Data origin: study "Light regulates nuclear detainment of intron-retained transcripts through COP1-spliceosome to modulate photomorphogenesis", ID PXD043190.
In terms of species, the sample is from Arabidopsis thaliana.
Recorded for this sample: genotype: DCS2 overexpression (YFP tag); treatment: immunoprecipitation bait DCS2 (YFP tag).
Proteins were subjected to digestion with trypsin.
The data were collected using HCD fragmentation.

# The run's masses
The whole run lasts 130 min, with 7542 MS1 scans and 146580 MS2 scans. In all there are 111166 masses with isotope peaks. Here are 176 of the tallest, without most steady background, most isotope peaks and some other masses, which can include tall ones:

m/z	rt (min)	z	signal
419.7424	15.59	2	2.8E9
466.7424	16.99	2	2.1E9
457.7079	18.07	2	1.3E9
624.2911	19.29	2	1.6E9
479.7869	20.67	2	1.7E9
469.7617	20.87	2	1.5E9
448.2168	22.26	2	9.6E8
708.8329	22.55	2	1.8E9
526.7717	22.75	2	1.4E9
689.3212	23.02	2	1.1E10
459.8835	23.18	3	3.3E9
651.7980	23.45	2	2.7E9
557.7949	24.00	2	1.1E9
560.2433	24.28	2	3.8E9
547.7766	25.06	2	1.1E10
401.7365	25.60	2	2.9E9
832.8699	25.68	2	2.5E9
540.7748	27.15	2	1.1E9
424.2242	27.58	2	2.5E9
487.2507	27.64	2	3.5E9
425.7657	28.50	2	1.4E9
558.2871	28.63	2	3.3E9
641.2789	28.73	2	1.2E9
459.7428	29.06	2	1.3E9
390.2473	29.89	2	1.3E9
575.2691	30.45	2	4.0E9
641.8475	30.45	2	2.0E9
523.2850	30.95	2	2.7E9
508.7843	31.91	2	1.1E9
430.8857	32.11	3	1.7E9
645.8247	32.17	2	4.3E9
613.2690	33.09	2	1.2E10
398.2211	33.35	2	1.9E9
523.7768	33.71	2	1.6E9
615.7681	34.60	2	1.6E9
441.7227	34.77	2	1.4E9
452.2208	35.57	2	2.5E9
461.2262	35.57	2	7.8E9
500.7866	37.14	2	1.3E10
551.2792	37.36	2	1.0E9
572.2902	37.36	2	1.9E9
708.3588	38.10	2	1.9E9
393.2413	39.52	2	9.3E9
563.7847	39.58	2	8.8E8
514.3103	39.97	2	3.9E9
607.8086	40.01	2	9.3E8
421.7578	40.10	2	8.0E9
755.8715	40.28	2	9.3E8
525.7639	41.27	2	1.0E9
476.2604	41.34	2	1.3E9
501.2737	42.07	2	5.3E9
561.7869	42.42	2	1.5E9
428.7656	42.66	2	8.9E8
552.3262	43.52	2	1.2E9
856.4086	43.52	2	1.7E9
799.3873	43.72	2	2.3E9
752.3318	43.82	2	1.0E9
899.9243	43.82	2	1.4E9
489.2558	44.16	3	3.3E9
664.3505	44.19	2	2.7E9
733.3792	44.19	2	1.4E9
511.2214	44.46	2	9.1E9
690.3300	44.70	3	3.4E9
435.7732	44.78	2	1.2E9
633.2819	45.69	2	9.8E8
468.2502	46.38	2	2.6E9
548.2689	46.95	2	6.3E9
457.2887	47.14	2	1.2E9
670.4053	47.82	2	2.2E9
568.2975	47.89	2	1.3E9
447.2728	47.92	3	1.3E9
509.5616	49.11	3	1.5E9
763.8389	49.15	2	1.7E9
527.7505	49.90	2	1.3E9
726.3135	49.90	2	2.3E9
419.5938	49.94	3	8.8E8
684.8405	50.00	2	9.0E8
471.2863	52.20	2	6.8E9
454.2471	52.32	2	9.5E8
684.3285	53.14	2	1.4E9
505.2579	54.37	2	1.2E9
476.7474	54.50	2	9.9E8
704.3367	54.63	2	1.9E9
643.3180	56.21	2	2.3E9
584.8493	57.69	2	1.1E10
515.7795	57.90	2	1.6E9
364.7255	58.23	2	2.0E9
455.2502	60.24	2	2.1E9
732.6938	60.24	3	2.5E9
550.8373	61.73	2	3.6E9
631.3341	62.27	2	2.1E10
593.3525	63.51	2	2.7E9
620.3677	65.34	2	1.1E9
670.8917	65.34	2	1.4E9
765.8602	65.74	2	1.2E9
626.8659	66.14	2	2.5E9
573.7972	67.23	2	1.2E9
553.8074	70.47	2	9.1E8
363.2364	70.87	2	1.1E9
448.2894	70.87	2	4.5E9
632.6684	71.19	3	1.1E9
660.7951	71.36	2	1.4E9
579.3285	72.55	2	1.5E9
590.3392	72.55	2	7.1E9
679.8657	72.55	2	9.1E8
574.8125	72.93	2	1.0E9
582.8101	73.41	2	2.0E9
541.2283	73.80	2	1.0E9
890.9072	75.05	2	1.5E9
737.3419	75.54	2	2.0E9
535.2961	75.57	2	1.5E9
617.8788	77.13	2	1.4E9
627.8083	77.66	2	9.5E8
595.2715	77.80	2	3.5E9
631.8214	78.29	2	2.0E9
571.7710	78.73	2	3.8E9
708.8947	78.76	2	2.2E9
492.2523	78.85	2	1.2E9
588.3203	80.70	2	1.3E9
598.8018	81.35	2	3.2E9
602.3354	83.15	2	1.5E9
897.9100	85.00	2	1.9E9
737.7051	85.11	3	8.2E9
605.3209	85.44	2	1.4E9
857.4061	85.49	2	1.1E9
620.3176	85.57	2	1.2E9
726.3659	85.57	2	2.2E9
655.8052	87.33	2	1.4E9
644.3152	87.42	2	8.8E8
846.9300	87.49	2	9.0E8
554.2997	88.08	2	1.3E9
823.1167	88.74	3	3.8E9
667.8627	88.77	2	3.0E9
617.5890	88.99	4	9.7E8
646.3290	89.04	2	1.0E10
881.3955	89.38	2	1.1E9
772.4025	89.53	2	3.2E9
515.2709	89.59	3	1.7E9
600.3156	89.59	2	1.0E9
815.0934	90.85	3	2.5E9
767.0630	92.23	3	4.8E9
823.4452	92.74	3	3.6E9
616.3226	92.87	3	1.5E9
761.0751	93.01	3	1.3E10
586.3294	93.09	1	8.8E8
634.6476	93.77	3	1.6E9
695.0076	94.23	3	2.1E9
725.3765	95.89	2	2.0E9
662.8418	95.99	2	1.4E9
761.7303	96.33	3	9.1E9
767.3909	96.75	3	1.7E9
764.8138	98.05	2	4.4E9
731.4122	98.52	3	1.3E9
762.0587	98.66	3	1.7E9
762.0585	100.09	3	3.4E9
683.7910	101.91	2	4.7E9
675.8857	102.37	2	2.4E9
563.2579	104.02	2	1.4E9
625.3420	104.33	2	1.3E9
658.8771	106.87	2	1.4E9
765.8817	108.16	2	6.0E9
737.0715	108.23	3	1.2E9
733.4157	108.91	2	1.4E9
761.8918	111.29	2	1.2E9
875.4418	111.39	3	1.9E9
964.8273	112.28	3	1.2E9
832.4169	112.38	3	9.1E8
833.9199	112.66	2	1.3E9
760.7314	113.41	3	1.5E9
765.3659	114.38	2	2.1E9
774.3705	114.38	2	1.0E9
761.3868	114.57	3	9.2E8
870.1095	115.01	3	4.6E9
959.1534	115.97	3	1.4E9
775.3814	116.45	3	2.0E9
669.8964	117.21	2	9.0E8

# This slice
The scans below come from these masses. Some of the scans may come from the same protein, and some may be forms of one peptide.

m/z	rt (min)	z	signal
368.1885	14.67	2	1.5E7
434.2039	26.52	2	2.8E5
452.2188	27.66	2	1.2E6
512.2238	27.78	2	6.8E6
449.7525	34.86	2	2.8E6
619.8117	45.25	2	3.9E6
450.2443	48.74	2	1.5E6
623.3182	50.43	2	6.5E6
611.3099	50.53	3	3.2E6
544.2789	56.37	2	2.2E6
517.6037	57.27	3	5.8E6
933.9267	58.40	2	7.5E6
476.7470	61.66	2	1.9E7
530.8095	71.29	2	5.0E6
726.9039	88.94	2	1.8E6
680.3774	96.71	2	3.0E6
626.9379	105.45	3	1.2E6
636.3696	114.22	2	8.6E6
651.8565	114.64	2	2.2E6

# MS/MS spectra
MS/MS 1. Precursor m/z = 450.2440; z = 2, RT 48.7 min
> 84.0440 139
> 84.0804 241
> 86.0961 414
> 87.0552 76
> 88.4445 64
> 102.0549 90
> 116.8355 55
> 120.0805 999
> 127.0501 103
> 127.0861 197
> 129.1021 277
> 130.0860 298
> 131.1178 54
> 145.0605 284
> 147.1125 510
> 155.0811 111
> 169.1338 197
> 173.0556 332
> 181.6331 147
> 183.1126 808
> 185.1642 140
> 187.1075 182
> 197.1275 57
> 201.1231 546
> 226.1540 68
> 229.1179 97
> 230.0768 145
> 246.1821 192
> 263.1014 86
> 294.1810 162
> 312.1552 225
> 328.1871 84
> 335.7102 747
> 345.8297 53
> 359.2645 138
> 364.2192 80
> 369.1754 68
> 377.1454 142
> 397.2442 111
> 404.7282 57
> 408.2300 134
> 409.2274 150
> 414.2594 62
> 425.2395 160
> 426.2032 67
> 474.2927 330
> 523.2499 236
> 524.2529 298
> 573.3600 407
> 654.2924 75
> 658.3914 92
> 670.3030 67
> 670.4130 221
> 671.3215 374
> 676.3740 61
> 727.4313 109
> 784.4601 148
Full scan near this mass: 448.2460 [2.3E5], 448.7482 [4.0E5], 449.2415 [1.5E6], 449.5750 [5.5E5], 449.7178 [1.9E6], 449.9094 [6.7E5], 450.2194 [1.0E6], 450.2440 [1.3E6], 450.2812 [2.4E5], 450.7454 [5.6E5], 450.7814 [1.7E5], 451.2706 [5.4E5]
Ion assignments:
84.0804  imm(K-NH3)
86.0961  imm(L/I)
129.1021  y1-H2O
130.0860  y1-NH3
145.0605  a2
147.1125  y1
173.0556  b2
230.0768  b3
246.1821  y2
312.1552  internal-PVD
328.1871  internal-VDI
335.7102  y6++
359.2645  y3
364.2192  y7++
369.1754  internal-GPVD
425.2395  internal-PVDI
426.2032  b5
474.2927  y4
573.3600  y5
670.4130  y6
727.4313  y7
784.4601  y8
Peptide: N(deam)GGPVDIVK (0.99)

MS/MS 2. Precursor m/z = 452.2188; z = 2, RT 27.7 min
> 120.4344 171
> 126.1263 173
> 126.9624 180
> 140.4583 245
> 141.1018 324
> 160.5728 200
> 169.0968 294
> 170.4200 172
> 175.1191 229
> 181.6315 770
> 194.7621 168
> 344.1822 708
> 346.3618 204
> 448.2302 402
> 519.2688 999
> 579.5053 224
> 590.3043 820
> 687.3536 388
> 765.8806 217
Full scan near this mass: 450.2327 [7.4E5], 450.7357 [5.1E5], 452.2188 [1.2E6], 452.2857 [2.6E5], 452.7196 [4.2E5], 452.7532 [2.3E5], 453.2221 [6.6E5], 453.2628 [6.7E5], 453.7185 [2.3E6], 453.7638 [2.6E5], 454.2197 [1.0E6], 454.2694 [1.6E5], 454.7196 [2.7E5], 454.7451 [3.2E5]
Ion assignments:
141.1018  internal-PA-CO
169.0968  internal-PA
175.1191  y1
344.1822  y6++
448.2302  y3
519.2688  y4
590.3043  y5
687.3536  y6
Peptide: ESPAASWR (0.99)

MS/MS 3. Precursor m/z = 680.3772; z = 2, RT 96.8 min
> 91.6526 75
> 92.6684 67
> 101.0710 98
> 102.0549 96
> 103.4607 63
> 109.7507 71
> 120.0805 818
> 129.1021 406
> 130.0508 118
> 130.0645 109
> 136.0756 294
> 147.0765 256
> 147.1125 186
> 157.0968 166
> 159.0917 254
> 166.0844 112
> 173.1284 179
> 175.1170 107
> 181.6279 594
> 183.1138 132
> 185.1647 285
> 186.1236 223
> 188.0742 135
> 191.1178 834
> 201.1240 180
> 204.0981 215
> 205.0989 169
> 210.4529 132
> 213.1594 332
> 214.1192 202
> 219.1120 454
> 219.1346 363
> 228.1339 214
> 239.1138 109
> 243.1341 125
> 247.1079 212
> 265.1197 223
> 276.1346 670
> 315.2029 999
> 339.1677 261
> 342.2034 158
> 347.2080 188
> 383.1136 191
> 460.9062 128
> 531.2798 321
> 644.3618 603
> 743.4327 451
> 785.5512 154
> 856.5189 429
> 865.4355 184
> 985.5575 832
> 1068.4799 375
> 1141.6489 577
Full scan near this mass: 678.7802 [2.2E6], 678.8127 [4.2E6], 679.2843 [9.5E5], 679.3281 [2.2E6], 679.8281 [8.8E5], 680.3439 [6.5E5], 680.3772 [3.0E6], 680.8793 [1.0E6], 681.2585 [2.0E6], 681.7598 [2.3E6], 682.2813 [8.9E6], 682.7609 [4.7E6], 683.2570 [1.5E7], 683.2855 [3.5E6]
Ion assignments:
102.0549  imm(E)
120.0805  imm(F)
129.1021  y1-H2O
147.1125  y1
157.0968  internal-GV
185.1647  internal-LV-CO
191.1178  a2
201.1240  y2-NH3
205.0989  internal-FG
213.1594  internal-LV
219.1120  b2
243.1341  internal-EL
276.1346  b3
315.2029  y3
342.2034  internal-VEL
531.2798  y5
644.3618  y6
743.4327  y7
856.5189  y8
985.5575  y9
1141.6489  y11
Peptide: AFGVELVLTDPAK (0.99)

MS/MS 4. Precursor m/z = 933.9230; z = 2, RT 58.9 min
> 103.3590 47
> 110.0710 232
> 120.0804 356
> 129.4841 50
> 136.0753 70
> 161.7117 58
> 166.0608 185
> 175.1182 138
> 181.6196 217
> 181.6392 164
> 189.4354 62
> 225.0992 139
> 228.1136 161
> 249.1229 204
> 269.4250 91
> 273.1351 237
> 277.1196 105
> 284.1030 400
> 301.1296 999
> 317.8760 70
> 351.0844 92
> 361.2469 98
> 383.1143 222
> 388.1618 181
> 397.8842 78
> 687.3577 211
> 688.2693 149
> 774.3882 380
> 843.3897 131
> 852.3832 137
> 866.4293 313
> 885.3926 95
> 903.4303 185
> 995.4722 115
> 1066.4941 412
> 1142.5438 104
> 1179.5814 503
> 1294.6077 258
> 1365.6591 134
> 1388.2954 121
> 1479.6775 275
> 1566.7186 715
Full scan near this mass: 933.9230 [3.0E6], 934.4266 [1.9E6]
Ion assignments:
110.0710  imm(H)
136.0753  imm(Y)
175.1182  y1
225.0992  internal-HS
273.1351  a2
301.1296  b2
388.1618  b3
687.3577  y6
688.2693  b6
774.3882  y7
843.3897  y15-H2O++
903.4303  y8
1066.4941  y9
1179.5814  y10
1294.6077  y11
1479.6775  y13
1566.7186  y14
Peptide: YHSNADLYESPAASWR (0.99)

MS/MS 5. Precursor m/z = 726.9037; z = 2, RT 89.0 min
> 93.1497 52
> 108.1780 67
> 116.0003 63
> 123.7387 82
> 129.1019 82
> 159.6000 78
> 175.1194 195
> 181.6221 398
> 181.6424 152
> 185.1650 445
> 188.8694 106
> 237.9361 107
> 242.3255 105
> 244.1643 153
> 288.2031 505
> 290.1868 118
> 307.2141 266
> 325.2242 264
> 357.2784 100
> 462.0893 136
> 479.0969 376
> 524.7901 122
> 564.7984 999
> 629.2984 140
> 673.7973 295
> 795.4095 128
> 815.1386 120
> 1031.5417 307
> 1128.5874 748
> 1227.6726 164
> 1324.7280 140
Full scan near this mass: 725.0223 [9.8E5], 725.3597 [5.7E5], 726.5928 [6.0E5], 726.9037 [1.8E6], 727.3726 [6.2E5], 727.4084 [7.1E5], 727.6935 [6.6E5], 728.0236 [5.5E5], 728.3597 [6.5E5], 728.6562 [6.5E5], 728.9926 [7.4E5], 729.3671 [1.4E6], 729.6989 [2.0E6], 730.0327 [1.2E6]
Ion assignments:
175.1194  y1
307.2141  b3-H2O
325.2242  b3
564.7984  y9++
1031.5417  y8
1128.5874  y9
1227.6726  y10
1324.7280  y11
Peptide: KPVPPIWSEIMR (0.90)

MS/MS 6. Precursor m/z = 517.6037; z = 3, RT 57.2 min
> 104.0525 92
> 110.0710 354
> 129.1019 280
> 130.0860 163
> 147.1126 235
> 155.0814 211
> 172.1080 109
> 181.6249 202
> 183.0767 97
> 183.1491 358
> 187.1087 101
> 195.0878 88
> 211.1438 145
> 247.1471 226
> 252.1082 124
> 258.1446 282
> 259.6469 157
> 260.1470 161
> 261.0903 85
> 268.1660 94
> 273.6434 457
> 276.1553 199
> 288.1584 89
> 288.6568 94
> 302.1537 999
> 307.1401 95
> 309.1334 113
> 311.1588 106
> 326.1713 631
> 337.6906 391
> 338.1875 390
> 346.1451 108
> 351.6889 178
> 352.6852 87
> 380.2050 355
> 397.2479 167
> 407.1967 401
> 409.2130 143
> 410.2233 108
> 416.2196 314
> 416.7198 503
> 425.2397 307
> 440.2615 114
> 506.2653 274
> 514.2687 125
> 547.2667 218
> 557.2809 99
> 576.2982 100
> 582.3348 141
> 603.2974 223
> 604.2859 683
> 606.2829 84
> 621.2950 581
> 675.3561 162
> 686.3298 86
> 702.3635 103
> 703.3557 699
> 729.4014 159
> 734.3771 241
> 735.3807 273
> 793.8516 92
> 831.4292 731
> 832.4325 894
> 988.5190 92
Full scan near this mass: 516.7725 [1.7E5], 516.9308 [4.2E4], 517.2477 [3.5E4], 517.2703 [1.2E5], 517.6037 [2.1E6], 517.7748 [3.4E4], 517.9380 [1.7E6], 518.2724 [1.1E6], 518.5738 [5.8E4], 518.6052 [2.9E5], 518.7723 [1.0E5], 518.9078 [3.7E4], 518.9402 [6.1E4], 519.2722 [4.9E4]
Ion assignments:
104.0525  imm(M)
110.0710  imm(H)
129.1019  y1-H2O
130.0860  y1-NH3
147.1126  y1
172.1080  a2
183.0767  b2-NH3
183.1491  internal-PL-CO
195.0878  internal-HG
211.1438  internal-PL
252.1082  internal-NH
258.1446  y2-H2O
261.0903  internal-ME
273.6434  b5-H2O++
276.1553  y2
302.1537  b6-H2O++
309.1334  internal-NHG
311.1588  b6++
326.1713  internal-PLD
346.1451  internal-DVM
351.6889  b7-H2O++
407.1967  y3
416.2196  y7++
425.2397  internal-VPLD
506.2653  y4
514.2687  b10-H2O++
547.2667  b5-NH3
603.2974  b6-H2O
604.2859  b6-NH3
621.2950  y5
702.3635  b7-H2O
703.3557  b7-NH3
734.3771  y6
831.4292  y7
Peptide: QAINHGVPLDVMEK (0.99)

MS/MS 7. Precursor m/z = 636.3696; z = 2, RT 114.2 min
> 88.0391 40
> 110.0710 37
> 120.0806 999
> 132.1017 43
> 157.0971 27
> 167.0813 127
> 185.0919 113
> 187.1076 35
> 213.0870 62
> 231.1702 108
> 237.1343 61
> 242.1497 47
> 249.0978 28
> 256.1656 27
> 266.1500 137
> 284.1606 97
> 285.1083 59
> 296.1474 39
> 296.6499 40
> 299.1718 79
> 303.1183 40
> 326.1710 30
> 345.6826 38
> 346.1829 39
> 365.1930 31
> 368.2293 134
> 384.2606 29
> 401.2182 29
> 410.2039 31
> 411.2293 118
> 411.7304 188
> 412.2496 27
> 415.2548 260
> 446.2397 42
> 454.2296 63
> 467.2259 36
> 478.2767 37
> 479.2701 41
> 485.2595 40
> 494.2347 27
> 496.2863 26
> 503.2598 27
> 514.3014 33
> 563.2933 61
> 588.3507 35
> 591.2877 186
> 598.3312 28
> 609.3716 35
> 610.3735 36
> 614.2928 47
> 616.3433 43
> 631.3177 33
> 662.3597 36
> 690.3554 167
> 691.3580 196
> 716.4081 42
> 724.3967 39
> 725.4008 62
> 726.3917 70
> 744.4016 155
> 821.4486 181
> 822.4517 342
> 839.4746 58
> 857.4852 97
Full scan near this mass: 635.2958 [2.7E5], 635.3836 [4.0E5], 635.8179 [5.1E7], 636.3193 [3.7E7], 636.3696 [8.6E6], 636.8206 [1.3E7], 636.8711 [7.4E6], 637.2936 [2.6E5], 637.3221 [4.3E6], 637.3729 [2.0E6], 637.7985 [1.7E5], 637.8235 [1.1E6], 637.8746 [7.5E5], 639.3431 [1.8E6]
Ion assignments:
120.0806  imm(F)
132.1017  y1
231.1702  y2
242.1497  b2
266.1500  internal-PSV-H2O
284.1606  internal-PSV
299.1718  b3
415.2548  y4
716.4081  a8
726.3917  b8-H2O
744.4016  b8
839.4746  b9-H2O
857.4852  b9
Peptide: IQGIGAGFIPSVL (0.99)

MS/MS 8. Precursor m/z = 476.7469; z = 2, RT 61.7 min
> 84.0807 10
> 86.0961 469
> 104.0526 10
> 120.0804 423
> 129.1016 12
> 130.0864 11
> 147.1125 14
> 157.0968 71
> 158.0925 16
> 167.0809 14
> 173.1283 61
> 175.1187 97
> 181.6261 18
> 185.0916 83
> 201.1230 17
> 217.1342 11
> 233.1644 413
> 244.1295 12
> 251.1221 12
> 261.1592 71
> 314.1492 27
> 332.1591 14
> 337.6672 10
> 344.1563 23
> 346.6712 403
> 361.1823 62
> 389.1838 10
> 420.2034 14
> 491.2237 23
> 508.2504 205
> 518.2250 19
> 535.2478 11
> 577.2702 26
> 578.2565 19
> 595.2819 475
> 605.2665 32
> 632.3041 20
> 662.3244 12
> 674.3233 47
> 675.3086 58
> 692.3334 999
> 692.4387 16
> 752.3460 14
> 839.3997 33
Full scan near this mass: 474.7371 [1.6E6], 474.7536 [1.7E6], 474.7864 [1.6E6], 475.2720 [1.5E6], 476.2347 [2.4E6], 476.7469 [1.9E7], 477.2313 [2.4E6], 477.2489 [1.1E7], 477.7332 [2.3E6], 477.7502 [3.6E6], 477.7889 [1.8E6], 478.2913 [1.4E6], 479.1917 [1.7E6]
Ion assignments:
86.0961  imm(L/I)
120.0804  imm(F)
157.0968  internal-PS-CO
158.0925  y1-NH3
167.0809  internal-PS-H2O
175.1187  y1
185.0916  internal-PS
233.1644  a2
261.1592  b2
314.1492  internal-FPS-H2O
332.1591  internal-FPS
337.6672  y6-H2O++
344.1563  y3-NH3
346.6712  y6++
361.1823  y3
389.1838  internal-PSFG
420.2034  y7++
491.2237  y4-NH3
508.2504  y4
518.2250  internal-PSFGE
577.2702  y5-H2O
578.2565  y5-NH3
595.2819  y5
674.3233  y6-H2O
675.3086  y6-NH3
692.3334  y6
839.3997  y7
Peptide: IFPSFGER (0.99)

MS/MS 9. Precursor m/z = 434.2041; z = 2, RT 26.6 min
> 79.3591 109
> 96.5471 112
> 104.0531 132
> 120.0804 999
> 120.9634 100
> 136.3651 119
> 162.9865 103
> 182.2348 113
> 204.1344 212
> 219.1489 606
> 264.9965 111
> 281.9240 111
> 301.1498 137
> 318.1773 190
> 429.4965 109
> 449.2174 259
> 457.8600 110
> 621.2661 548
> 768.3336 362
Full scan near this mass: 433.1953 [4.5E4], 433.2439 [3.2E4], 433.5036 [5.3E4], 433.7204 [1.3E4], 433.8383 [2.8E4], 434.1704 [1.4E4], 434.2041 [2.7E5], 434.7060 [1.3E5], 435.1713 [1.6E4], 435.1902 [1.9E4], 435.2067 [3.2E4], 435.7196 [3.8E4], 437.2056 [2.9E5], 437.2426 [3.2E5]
Ion assignments:
104.0531  imm(M)
120.0804  imm(F)
204.1344  y2
219.1489  a2
301.1498  y3-NH3
318.1773  y3
449.2174  y4
621.2661  y6
768.3336  y7
Peptide: VFGDMNGK (0.99)

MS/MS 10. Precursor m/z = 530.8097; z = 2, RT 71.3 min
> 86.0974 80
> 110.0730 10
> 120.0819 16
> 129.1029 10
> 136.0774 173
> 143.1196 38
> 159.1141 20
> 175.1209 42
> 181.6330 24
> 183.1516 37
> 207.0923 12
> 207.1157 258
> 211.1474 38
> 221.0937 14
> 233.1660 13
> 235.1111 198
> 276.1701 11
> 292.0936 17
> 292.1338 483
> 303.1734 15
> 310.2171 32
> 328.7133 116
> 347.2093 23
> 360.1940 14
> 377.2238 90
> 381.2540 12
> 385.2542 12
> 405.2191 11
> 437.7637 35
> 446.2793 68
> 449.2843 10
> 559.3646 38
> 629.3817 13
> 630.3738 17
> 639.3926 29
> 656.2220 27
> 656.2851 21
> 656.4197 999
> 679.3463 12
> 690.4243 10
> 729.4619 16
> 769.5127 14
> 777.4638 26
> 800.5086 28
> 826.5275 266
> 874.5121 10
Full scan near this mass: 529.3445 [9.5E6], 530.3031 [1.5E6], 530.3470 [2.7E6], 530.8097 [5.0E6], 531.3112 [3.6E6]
Ion assignments:
86.0974  imm(L/I)
136.0774  imm(Y)
175.1209  y1
183.1516  internal-LP-CO
207.1157  a2
211.1474  internal-LP
221.0937  internal-YG
235.1111  b2
276.1701  y2
292.1338  b3
310.2171  internal-PIV
328.7133  y6++
347.2093  y3
377.2238  a4
381.2540  internal-GLPI
385.2542  y7++
405.2191  b4
446.2793  y4
559.3646  y5
639.3926  y6-NH3
656.4197  y6
826.5275  y8
Peptide: AYGLPIVATR (0.99)

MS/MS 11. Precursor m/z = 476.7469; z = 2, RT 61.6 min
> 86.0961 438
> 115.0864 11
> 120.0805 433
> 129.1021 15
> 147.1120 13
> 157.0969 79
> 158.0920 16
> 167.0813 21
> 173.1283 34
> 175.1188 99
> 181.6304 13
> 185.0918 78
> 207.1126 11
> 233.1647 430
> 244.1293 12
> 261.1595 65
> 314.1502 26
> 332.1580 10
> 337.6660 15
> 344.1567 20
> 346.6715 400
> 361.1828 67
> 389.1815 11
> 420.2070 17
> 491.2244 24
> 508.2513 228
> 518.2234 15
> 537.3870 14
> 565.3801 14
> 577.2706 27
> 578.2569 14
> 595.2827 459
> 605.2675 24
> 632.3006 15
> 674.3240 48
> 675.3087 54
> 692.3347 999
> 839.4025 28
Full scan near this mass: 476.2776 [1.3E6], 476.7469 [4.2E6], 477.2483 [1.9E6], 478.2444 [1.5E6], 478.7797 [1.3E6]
Same precursor as scan 8 and at about the same time. Recurring here: scan 8's y1, y3, y4, y5, y6, y6++, y7 and y7++.
Ion assignments:
86.0961  imm(L/I)
120.0805  imm(F)
157.0969  internal-PS-CO
158.0920  y1-NH3
167.0813  internal-PS-H2O
175.1188  y1
185.0918  internal-PS
233.1647  a2
261.1595  b2
314.1502  internal-FPS-H2O
332.1580  internal-FPS
337.6660  y6-H2O++
344.1567  y3-NH3
346.6715  y6++
361.1828  y3
389.1815  internal-PSFG
420.2070  y7++
491.2244  y4-NH3
508.2513  y4
518.2234  internal-PSFGE
577.2706  y5-H2O
578.2569  y5-NH3
595.2827  y5
674.3240  y6-H2O
675.3087  y6-NH3
692.3347  y6
839.4025  y7
Peptide: IFPSFGER (0.99)

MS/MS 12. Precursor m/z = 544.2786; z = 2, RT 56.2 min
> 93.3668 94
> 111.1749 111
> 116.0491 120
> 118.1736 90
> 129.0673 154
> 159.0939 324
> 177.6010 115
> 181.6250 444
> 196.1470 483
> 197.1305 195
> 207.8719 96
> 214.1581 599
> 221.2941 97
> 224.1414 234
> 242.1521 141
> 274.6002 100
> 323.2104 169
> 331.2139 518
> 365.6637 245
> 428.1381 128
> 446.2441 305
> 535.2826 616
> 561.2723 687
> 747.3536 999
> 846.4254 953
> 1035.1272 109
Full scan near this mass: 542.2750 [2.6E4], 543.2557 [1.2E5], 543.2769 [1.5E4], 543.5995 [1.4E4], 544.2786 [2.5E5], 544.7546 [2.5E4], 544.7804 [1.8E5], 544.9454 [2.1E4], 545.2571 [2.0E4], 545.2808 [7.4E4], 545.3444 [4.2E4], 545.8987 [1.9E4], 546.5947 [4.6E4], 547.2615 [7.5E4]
Ion assignments:
159.0939  imm(W)
214.1581  a2
224.1414  b2-H2O
242.1521  b2
323.2104  b3-H2O
331.2139  y3
365.6637  y6-NH3++
446.2441  y4
535.2826  precursor-H2O++
561.2723  y5
747.3536  y6
846.4254  y7
Peptide: QIVWDDGVR (0.99)

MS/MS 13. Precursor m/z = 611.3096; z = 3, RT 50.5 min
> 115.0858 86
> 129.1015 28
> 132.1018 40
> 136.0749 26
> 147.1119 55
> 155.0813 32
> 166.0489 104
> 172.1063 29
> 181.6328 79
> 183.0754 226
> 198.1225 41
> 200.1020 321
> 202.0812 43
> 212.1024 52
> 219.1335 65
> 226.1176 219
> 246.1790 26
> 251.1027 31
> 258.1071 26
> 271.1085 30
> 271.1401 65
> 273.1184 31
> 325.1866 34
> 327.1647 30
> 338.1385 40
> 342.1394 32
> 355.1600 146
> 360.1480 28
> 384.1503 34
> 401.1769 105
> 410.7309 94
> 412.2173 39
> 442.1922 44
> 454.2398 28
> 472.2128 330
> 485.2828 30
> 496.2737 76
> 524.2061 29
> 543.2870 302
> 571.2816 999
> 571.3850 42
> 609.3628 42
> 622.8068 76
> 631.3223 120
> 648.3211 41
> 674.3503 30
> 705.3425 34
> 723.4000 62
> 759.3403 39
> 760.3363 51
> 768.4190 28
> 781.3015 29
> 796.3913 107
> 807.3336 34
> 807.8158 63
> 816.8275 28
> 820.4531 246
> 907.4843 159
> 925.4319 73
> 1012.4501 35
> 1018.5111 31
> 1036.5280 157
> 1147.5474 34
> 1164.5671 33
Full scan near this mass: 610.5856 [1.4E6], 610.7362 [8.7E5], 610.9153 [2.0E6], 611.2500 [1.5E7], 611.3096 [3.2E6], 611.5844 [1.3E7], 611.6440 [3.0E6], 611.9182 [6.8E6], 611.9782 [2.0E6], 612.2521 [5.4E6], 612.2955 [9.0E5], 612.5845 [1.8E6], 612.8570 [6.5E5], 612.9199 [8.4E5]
Ion assignments:
129.1015  y1-H2O
136.0749  imm(Y)
147.1119  y1
198.1225  internal-PQ-CO
212.1024  internal-PN
226.1176  internal-PQ
246.1790  y2
251.1027  internal-SY
258.1071  internal-QE
325.1866  internal-VPQ
355.1600  internal-PQE
384.1503  b3-NH3
401.1769  b3
410.7309  y7++
412.2173  internal-SPNI
442.1922  internal-PQES
472.2128  b4
496.2737  y4
543.2870  a5
571.2816  b5
609.3628  y5
622.8068  y11-NH3++
631.3223  y11++
674.3503  internal-PNISYV
723.4000  y6
796.3913  b7
820.4531  y7
907.4843  y8
925.4319  b8
1018.5111  y9-H2O
1036.5280  y9
1147.5474  y10-NH3
Peptide: REDAVPQESPNISYVK (0.99)

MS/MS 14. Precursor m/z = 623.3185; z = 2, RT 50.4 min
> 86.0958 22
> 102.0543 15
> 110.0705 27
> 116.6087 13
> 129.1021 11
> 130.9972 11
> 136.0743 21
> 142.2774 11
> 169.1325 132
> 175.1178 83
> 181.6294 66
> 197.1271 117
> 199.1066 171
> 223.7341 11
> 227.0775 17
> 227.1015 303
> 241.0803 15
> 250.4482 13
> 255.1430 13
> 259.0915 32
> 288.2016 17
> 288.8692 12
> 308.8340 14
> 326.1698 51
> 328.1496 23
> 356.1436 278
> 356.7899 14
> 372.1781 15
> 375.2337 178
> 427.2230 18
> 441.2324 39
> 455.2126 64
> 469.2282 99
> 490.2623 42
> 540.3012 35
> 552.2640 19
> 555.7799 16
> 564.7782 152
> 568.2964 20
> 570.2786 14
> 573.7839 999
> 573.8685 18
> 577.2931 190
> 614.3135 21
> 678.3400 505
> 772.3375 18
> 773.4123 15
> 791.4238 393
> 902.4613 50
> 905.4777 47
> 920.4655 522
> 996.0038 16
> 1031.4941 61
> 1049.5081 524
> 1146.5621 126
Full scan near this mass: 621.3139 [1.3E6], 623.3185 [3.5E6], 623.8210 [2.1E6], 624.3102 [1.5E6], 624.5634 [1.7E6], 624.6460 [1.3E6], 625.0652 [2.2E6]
Ion assignments:
86.0958  imm(L/I)
102.0543  imm(E)
169.1325  a2
175.1178  y1
197.1271  b2
199.1066  internal-PE-CO
227.1015  internal-PE
241.0803  internal-EE-H2O
259.0915  internal-EE
288.2016  y2
326.1698  b3
356.1436  internal-PEE
372.1781  internal-EEL
375.2337  y3
455.2126  b4
469.2282  internal-PEEL
490.2623  y4
540.3012  a5
564.7782  y10-H2O++
568.2964  b5
570.2786  internal-PEELT
573.7839  y10++
577.2931  y5
614.3135  precursor-H2O++
678.3400  y6
773.4123  y7-H2O
791.4238  y7
902.4613  y8-H2O
920.4655  y8
1031.4941  y9-H2O
1049.5081  y9
1146.5621  y10
Peptide: VPEELTSDSLR (0.99)

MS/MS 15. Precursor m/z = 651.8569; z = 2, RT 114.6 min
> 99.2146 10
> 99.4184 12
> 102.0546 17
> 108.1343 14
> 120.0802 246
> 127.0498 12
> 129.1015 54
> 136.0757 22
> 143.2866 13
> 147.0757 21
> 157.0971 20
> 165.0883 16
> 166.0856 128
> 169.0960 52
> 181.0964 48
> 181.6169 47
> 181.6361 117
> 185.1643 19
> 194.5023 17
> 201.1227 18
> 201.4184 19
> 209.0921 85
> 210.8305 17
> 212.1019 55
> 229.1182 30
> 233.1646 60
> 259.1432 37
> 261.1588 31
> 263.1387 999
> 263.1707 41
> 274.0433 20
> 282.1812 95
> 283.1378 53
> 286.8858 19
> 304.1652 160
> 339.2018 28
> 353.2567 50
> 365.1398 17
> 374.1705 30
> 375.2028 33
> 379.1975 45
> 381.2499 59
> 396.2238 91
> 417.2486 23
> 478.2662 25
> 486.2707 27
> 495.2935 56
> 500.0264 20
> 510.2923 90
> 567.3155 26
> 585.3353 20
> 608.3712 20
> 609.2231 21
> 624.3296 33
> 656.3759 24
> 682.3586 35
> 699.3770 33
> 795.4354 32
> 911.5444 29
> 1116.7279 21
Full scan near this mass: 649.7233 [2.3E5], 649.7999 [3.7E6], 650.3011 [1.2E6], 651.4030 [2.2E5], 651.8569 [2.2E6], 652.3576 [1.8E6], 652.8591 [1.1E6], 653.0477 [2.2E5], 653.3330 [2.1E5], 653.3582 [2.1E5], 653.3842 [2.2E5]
Ion assignments:
102.0546  imm(E)
120.0802  imm(F)
129.1015  a2
157.0971  b2
166.0856  y1
169.0960  internal-PA
201.1227  internal-VE-CO
212.1019  internal-NP
229.1182  internal-VE
233.1646  internal-FI-CO
261.1588  internal-FI
263.1387  y2
282.1812  internal-PAL
283.1378  internal-NPA
304.1652  b3
374.1705  y3-H2O
375.2028  internal-FIN
381.2499  internal-PALV
396.2238  internal-INPA
417.2486  b4
510.2923  internal-PALVE
682.3586  b7-NH3
699.3770  b7
795.4354  b8-NH3
Peptide: GVFINPALVEPF (0.99)

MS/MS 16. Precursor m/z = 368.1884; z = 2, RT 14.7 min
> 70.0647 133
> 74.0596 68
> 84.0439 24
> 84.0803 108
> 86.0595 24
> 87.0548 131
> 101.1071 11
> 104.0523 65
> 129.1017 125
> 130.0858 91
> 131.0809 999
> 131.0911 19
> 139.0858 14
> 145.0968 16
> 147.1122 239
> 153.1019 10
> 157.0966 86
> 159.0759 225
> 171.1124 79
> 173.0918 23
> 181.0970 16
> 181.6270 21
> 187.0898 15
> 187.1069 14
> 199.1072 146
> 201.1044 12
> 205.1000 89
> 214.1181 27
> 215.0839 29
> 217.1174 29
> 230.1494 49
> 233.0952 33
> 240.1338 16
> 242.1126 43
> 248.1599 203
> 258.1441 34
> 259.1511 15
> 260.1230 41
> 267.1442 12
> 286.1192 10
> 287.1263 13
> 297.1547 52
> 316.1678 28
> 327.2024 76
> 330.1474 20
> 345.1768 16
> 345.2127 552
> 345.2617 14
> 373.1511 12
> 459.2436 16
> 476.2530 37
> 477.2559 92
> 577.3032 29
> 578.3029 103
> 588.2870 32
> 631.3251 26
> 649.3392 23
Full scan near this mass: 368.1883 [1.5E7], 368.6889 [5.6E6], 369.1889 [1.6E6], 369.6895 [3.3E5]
Ion assignments: none
Peptide: none found

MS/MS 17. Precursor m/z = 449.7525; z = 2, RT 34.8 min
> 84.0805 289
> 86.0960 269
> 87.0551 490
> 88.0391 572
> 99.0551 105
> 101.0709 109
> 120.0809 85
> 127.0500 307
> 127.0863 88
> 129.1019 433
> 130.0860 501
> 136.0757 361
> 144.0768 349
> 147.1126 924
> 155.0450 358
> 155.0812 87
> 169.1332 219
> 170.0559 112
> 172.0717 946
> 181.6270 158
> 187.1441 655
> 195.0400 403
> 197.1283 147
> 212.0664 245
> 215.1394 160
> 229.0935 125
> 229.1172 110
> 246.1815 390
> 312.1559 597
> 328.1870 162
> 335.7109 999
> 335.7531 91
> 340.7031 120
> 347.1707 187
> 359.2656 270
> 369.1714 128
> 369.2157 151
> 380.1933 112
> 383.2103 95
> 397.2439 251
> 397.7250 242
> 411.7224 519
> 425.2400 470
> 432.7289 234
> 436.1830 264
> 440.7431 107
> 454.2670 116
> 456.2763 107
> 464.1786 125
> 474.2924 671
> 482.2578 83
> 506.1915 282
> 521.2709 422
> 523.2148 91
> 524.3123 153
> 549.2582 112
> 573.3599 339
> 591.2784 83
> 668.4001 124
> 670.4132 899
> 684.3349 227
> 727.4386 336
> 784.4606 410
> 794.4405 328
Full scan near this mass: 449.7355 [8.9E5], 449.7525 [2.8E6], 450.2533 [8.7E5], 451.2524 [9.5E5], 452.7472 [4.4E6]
Relative to scan 1, the neutral mass is about 0.98 Da lighter. Recurring here: that scan's y2, y3, y4, y5, y6, y6++, y7 and y8. Shifted by that mass: scan 1's b2 to 172.0717, b3 to 229.0935.
Ion assignments:
84.0805  imm(K-NH3)
86.0960  imm(L/I)
87.0551  a1
88.0391  imm(D)
127.0863  internal-GP-CO
129.1019  y1-H2O
130.0860  y1-NH3
144.0768  a2
147.1126  y1
155.0450  b2-NH3
155.0812  internal-GP
169.1332  internal-PV-CO
172.0717  b2
197.1283  internal-PV
212.0664  b3-NH3
229.0935  b3
229.1172  internal-DI
246.1815  y2
312.1559  internal-PVD
328.1870  internal-VDI
335.7109  y6++
359.2656  y3
425.2400  internal-PVDI
474.2924  y4
523.2148  b6-NH3
524.3123  internal-PVDIV
573.3599  y5
670.4132  y6
727.4386  y7
784.4606  y8
Peptide: NGGPVDIVK (0.99)

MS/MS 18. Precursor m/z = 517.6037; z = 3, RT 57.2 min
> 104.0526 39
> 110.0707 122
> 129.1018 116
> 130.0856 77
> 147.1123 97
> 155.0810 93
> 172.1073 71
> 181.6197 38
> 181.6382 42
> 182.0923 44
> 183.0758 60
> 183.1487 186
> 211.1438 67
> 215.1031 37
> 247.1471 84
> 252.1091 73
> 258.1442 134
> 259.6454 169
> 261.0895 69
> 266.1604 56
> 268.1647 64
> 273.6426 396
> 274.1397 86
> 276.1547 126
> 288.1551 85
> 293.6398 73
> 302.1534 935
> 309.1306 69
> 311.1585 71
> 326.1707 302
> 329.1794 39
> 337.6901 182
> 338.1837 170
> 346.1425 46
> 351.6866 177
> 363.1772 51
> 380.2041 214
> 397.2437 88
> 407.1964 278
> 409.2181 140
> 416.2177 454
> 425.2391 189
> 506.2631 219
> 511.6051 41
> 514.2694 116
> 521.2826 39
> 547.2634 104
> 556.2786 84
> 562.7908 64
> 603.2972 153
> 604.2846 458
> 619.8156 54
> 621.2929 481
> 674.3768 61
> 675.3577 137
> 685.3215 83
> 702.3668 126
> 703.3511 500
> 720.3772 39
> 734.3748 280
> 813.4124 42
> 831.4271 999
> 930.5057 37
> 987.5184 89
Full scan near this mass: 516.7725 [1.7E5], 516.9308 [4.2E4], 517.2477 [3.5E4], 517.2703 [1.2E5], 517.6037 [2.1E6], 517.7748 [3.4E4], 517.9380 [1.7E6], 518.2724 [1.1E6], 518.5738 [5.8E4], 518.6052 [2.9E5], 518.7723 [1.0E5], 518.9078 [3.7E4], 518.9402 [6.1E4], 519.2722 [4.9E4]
The same precursor as scan 6 and at about the same time. Shared peaks include that scan's y1, y2, y3, y4, y5, y6, y7 and y7++.
Ion assignments:
104.0526  imm(M)
110.0707  imm(H)
129.1018  y1-H2O
130.0856  y1-NH3
147.1123  y1
172.1073  a2
182.0923  b2-H2O
183.0758  b2-NH3
183.1487  internal-PL-CO
211.1438  internal-PL
215.1031  internal-DV
252.1091  internal-NH
258.1442  y2-H2O
261.0895  internal-ME
273.6426  b5-H2O++
276.1547  y2
302.1534  b6-H2O++
309.1306  internal-NHG
311.1585  b6++
326.1707  internal-PLD
346.1425  internal-DVM
351.6866  b7-H2O++
407.1964  y3
409.2181  b8++
416.2177  y7++
425.2391  internal-VPLD
506.2631  y4
511.6051  precursor-H2O+++
514.2694  b10-H2O++
547.2634  b5-NH3
556.2786  internal-PLDVM
562.7908  y10++
603.2972  b6-H2O
604.2846  b6-NH3
619.8156  y11++
621.2929  y5
685.3215  internal-PLDVME
702.3668  b7-H2O
703.3511  b7-NH3
720.3772  b7
734.3748  y6
813.4124  y7-H2O
831.4271  y7
930.5057  b9
987.5184  y9
Peptide: QAINHGVPLDVMEK (0.99)

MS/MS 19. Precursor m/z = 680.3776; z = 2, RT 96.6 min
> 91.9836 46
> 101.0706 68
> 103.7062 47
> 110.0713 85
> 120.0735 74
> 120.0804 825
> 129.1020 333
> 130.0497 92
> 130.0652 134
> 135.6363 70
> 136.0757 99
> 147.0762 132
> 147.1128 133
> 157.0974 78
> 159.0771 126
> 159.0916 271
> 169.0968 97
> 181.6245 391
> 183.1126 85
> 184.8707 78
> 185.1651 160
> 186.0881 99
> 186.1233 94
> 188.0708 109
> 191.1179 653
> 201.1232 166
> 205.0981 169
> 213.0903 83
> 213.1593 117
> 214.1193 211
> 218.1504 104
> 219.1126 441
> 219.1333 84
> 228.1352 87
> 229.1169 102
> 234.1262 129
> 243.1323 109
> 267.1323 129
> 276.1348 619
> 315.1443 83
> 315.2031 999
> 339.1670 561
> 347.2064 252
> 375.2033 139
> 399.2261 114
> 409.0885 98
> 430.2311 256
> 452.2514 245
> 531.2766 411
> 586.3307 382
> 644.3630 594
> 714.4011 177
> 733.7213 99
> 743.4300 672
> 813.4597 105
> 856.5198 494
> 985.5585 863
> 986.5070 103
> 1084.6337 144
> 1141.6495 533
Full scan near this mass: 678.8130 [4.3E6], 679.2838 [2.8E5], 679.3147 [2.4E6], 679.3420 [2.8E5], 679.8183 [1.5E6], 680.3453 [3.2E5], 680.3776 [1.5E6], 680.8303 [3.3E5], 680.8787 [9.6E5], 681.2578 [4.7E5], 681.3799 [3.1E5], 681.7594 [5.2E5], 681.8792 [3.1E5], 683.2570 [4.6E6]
The same precursor as scan 3 and at about the same time. Shared peaks include that scan's y1, y3, y5, y6, y7, y8, y9 and y11.
Ion assignments:
120.0804  imm(F)
129.1020  y1-H2O
147.1128  y1
157.0974  internal-GV
169.0968  internal-PA
185.1651  internal-LV-CO
191.1179  a2
201.1232  y2-NH3
205.0981  internal-FG
213.1593  internal-LV
218.1504  y2
219.1126  b2
229.1169  internal-VE
243.1323  internal-EL
276.1348  b3
315.2031  y3
347.2064  a4
375.2033  b4
399.2261  internal-GVEL
430.2311  y4
531.2766  y5
644.3630  y6
743.4300  y7
856.5198  y8
985.5585  y9
1084.6337  y10
1141.6495  y11
Peptide: AFGVELVLTDPAK (0.99)

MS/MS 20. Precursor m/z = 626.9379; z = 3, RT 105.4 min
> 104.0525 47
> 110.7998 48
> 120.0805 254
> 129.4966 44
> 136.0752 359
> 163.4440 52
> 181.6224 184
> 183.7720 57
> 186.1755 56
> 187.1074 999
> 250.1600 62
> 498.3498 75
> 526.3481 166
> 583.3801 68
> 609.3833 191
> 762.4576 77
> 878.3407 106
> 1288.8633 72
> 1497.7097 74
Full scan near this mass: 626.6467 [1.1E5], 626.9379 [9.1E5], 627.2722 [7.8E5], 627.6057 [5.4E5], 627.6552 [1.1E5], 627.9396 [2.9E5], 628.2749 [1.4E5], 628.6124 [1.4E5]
Ion assignments: none
Peptide: no reliable match

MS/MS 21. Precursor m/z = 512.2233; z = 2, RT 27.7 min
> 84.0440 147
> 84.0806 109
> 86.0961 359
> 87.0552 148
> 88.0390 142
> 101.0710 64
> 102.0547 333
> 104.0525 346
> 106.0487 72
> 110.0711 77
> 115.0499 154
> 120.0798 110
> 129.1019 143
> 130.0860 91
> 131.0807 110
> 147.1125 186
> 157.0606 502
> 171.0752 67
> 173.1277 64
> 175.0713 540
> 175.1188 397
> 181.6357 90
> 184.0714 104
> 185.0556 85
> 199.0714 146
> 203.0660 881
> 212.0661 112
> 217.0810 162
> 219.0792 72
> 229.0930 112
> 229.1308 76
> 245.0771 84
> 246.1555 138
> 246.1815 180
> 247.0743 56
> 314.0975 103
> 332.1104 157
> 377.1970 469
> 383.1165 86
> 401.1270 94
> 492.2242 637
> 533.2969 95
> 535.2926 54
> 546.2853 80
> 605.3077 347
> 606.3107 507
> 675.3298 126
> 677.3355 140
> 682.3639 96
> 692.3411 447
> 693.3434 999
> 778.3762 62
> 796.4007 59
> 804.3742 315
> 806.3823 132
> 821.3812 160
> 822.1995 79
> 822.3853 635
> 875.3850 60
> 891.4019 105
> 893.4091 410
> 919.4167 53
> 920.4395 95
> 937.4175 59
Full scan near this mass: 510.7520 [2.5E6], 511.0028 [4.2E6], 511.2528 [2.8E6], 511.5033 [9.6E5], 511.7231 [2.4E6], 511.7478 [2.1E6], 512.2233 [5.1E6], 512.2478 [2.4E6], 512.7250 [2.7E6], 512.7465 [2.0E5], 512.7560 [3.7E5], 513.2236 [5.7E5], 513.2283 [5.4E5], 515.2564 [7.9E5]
Ion assignments:
84.0440  imm(E-H2O)
86.0961  imm(L/I)
88.0390  imm(D)
102.0547  imm(E)
104.0525  imm(M)
175.0713  a2
175.1188  y1
185.0556  b2-H2O
203.0660  b2
229.1308  y2-NH3
246.1555  y2
314.0975  b3-H2O
332.1104  b3
377.1970  y3
401.1270  b4-H2O
492.2242  y4
605.3077  y5
692.3411  y6
821.3812  y7
Peptide: SDESIDMAR (0.99)

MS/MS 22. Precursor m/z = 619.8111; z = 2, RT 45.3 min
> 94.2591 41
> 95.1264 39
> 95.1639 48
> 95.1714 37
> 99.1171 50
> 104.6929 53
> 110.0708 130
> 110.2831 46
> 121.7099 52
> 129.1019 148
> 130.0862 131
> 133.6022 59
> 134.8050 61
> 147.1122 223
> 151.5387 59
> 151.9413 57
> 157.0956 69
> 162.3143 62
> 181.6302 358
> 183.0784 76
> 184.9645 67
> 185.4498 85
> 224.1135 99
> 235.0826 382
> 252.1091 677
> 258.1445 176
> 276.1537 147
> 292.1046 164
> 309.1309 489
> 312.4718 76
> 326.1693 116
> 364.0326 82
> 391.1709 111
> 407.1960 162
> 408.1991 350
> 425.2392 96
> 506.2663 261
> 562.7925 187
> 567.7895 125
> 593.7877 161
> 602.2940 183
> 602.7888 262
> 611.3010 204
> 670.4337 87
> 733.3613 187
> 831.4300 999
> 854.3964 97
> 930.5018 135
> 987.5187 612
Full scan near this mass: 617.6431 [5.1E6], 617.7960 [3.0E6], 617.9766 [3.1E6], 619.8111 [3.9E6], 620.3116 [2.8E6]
Compared with scan 6, this peptide measures about 312.18 Da lighter. The peaks in common include that scan's y1, y2, y3, y4 and y7.
Ion assignments:
110.0708  imm(H)
129.1019  y1-H2O
130.0862  y1-NH3
147.1122  y1
157.0956  internal-GV
224.1135  a2
235.0826  b2-NH3
252.1091  b2
258.1445  y2-H2O
276.1537  y2
292.1046  b3-NH3
309.1309  b3
326.1693  internal-PLD
391.1709  b4-NH3
407.1960  y3
408.1991  b4
425.2392  internal-VPLD
506.2663  y4
562.7925  y10++
611.3010  precursor-NH3++
733.3613  b7
831.4300  y7
930.5018  y8
987.5187  y9
Peptide: NHGVPLDVMEK (0.99)

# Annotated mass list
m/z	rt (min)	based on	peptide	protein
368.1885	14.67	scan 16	unlabelled	-
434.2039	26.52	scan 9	VFGDMNGK	SPS4
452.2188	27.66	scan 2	ESPAASWR	GSL-OH
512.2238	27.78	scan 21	SDESIDMAR	OASA1
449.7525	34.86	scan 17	NGGPVDIVK	SPS4
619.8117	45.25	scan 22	NHGVPLDVMEK	GSL-OH
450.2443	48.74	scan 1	N(deam)GGPVDIVK	SPS4
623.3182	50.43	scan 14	VPEELTSDSLR	SPS4
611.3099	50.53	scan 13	REDAVPQESPNISYVK	SPS4
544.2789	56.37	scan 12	QIVWDDGVR	SPS4
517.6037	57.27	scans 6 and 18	QAINHGVPLDVMEK	GSL-OH
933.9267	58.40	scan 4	YHSNADLYESPAASWR	GSL-OH
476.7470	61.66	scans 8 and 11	IFPSFGER	OASA1
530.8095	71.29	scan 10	AYGLPIVATR	SPS4
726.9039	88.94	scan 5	KPVPPIWSEIMR	SPS4
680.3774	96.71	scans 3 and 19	AFGVELVLTDPAK	OASA1
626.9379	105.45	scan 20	unlabelled	-
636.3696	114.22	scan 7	IQGIGAGFIPSVL	OASA1
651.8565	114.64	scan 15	GVFINPALVEPF	SPS4 (or a close relative)

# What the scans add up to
- Scans 1, 5, 9, 10, 12, 13, 14, 15 and 17: 8 peptides of Sucrose-phosphate synthase 4 (SPS4, F4JLK2). These scans cover residues 47-54, 116-124, 485-496, 597-608, 617-635, 709-719 and 1017-1032 of its 1050 residues. 1 of the peptides could also come from a close relative.
- Scans 2, 4, 6, 18 and 22: 4 peptides of Probable 2-oxoacid dependent dioxygenase (GSL-OH, Q9SKK4). These scans cover residues 88-101 and 131-146 of its 359 residues.
- Scans 3, 7, 8, 11, 19 and 21: 4 peptides of Cysteine synthase 1 (OASA1, P47998). These scans cover residues 111-123, 223-235, 248-256 and 294-301 of its 322 residues.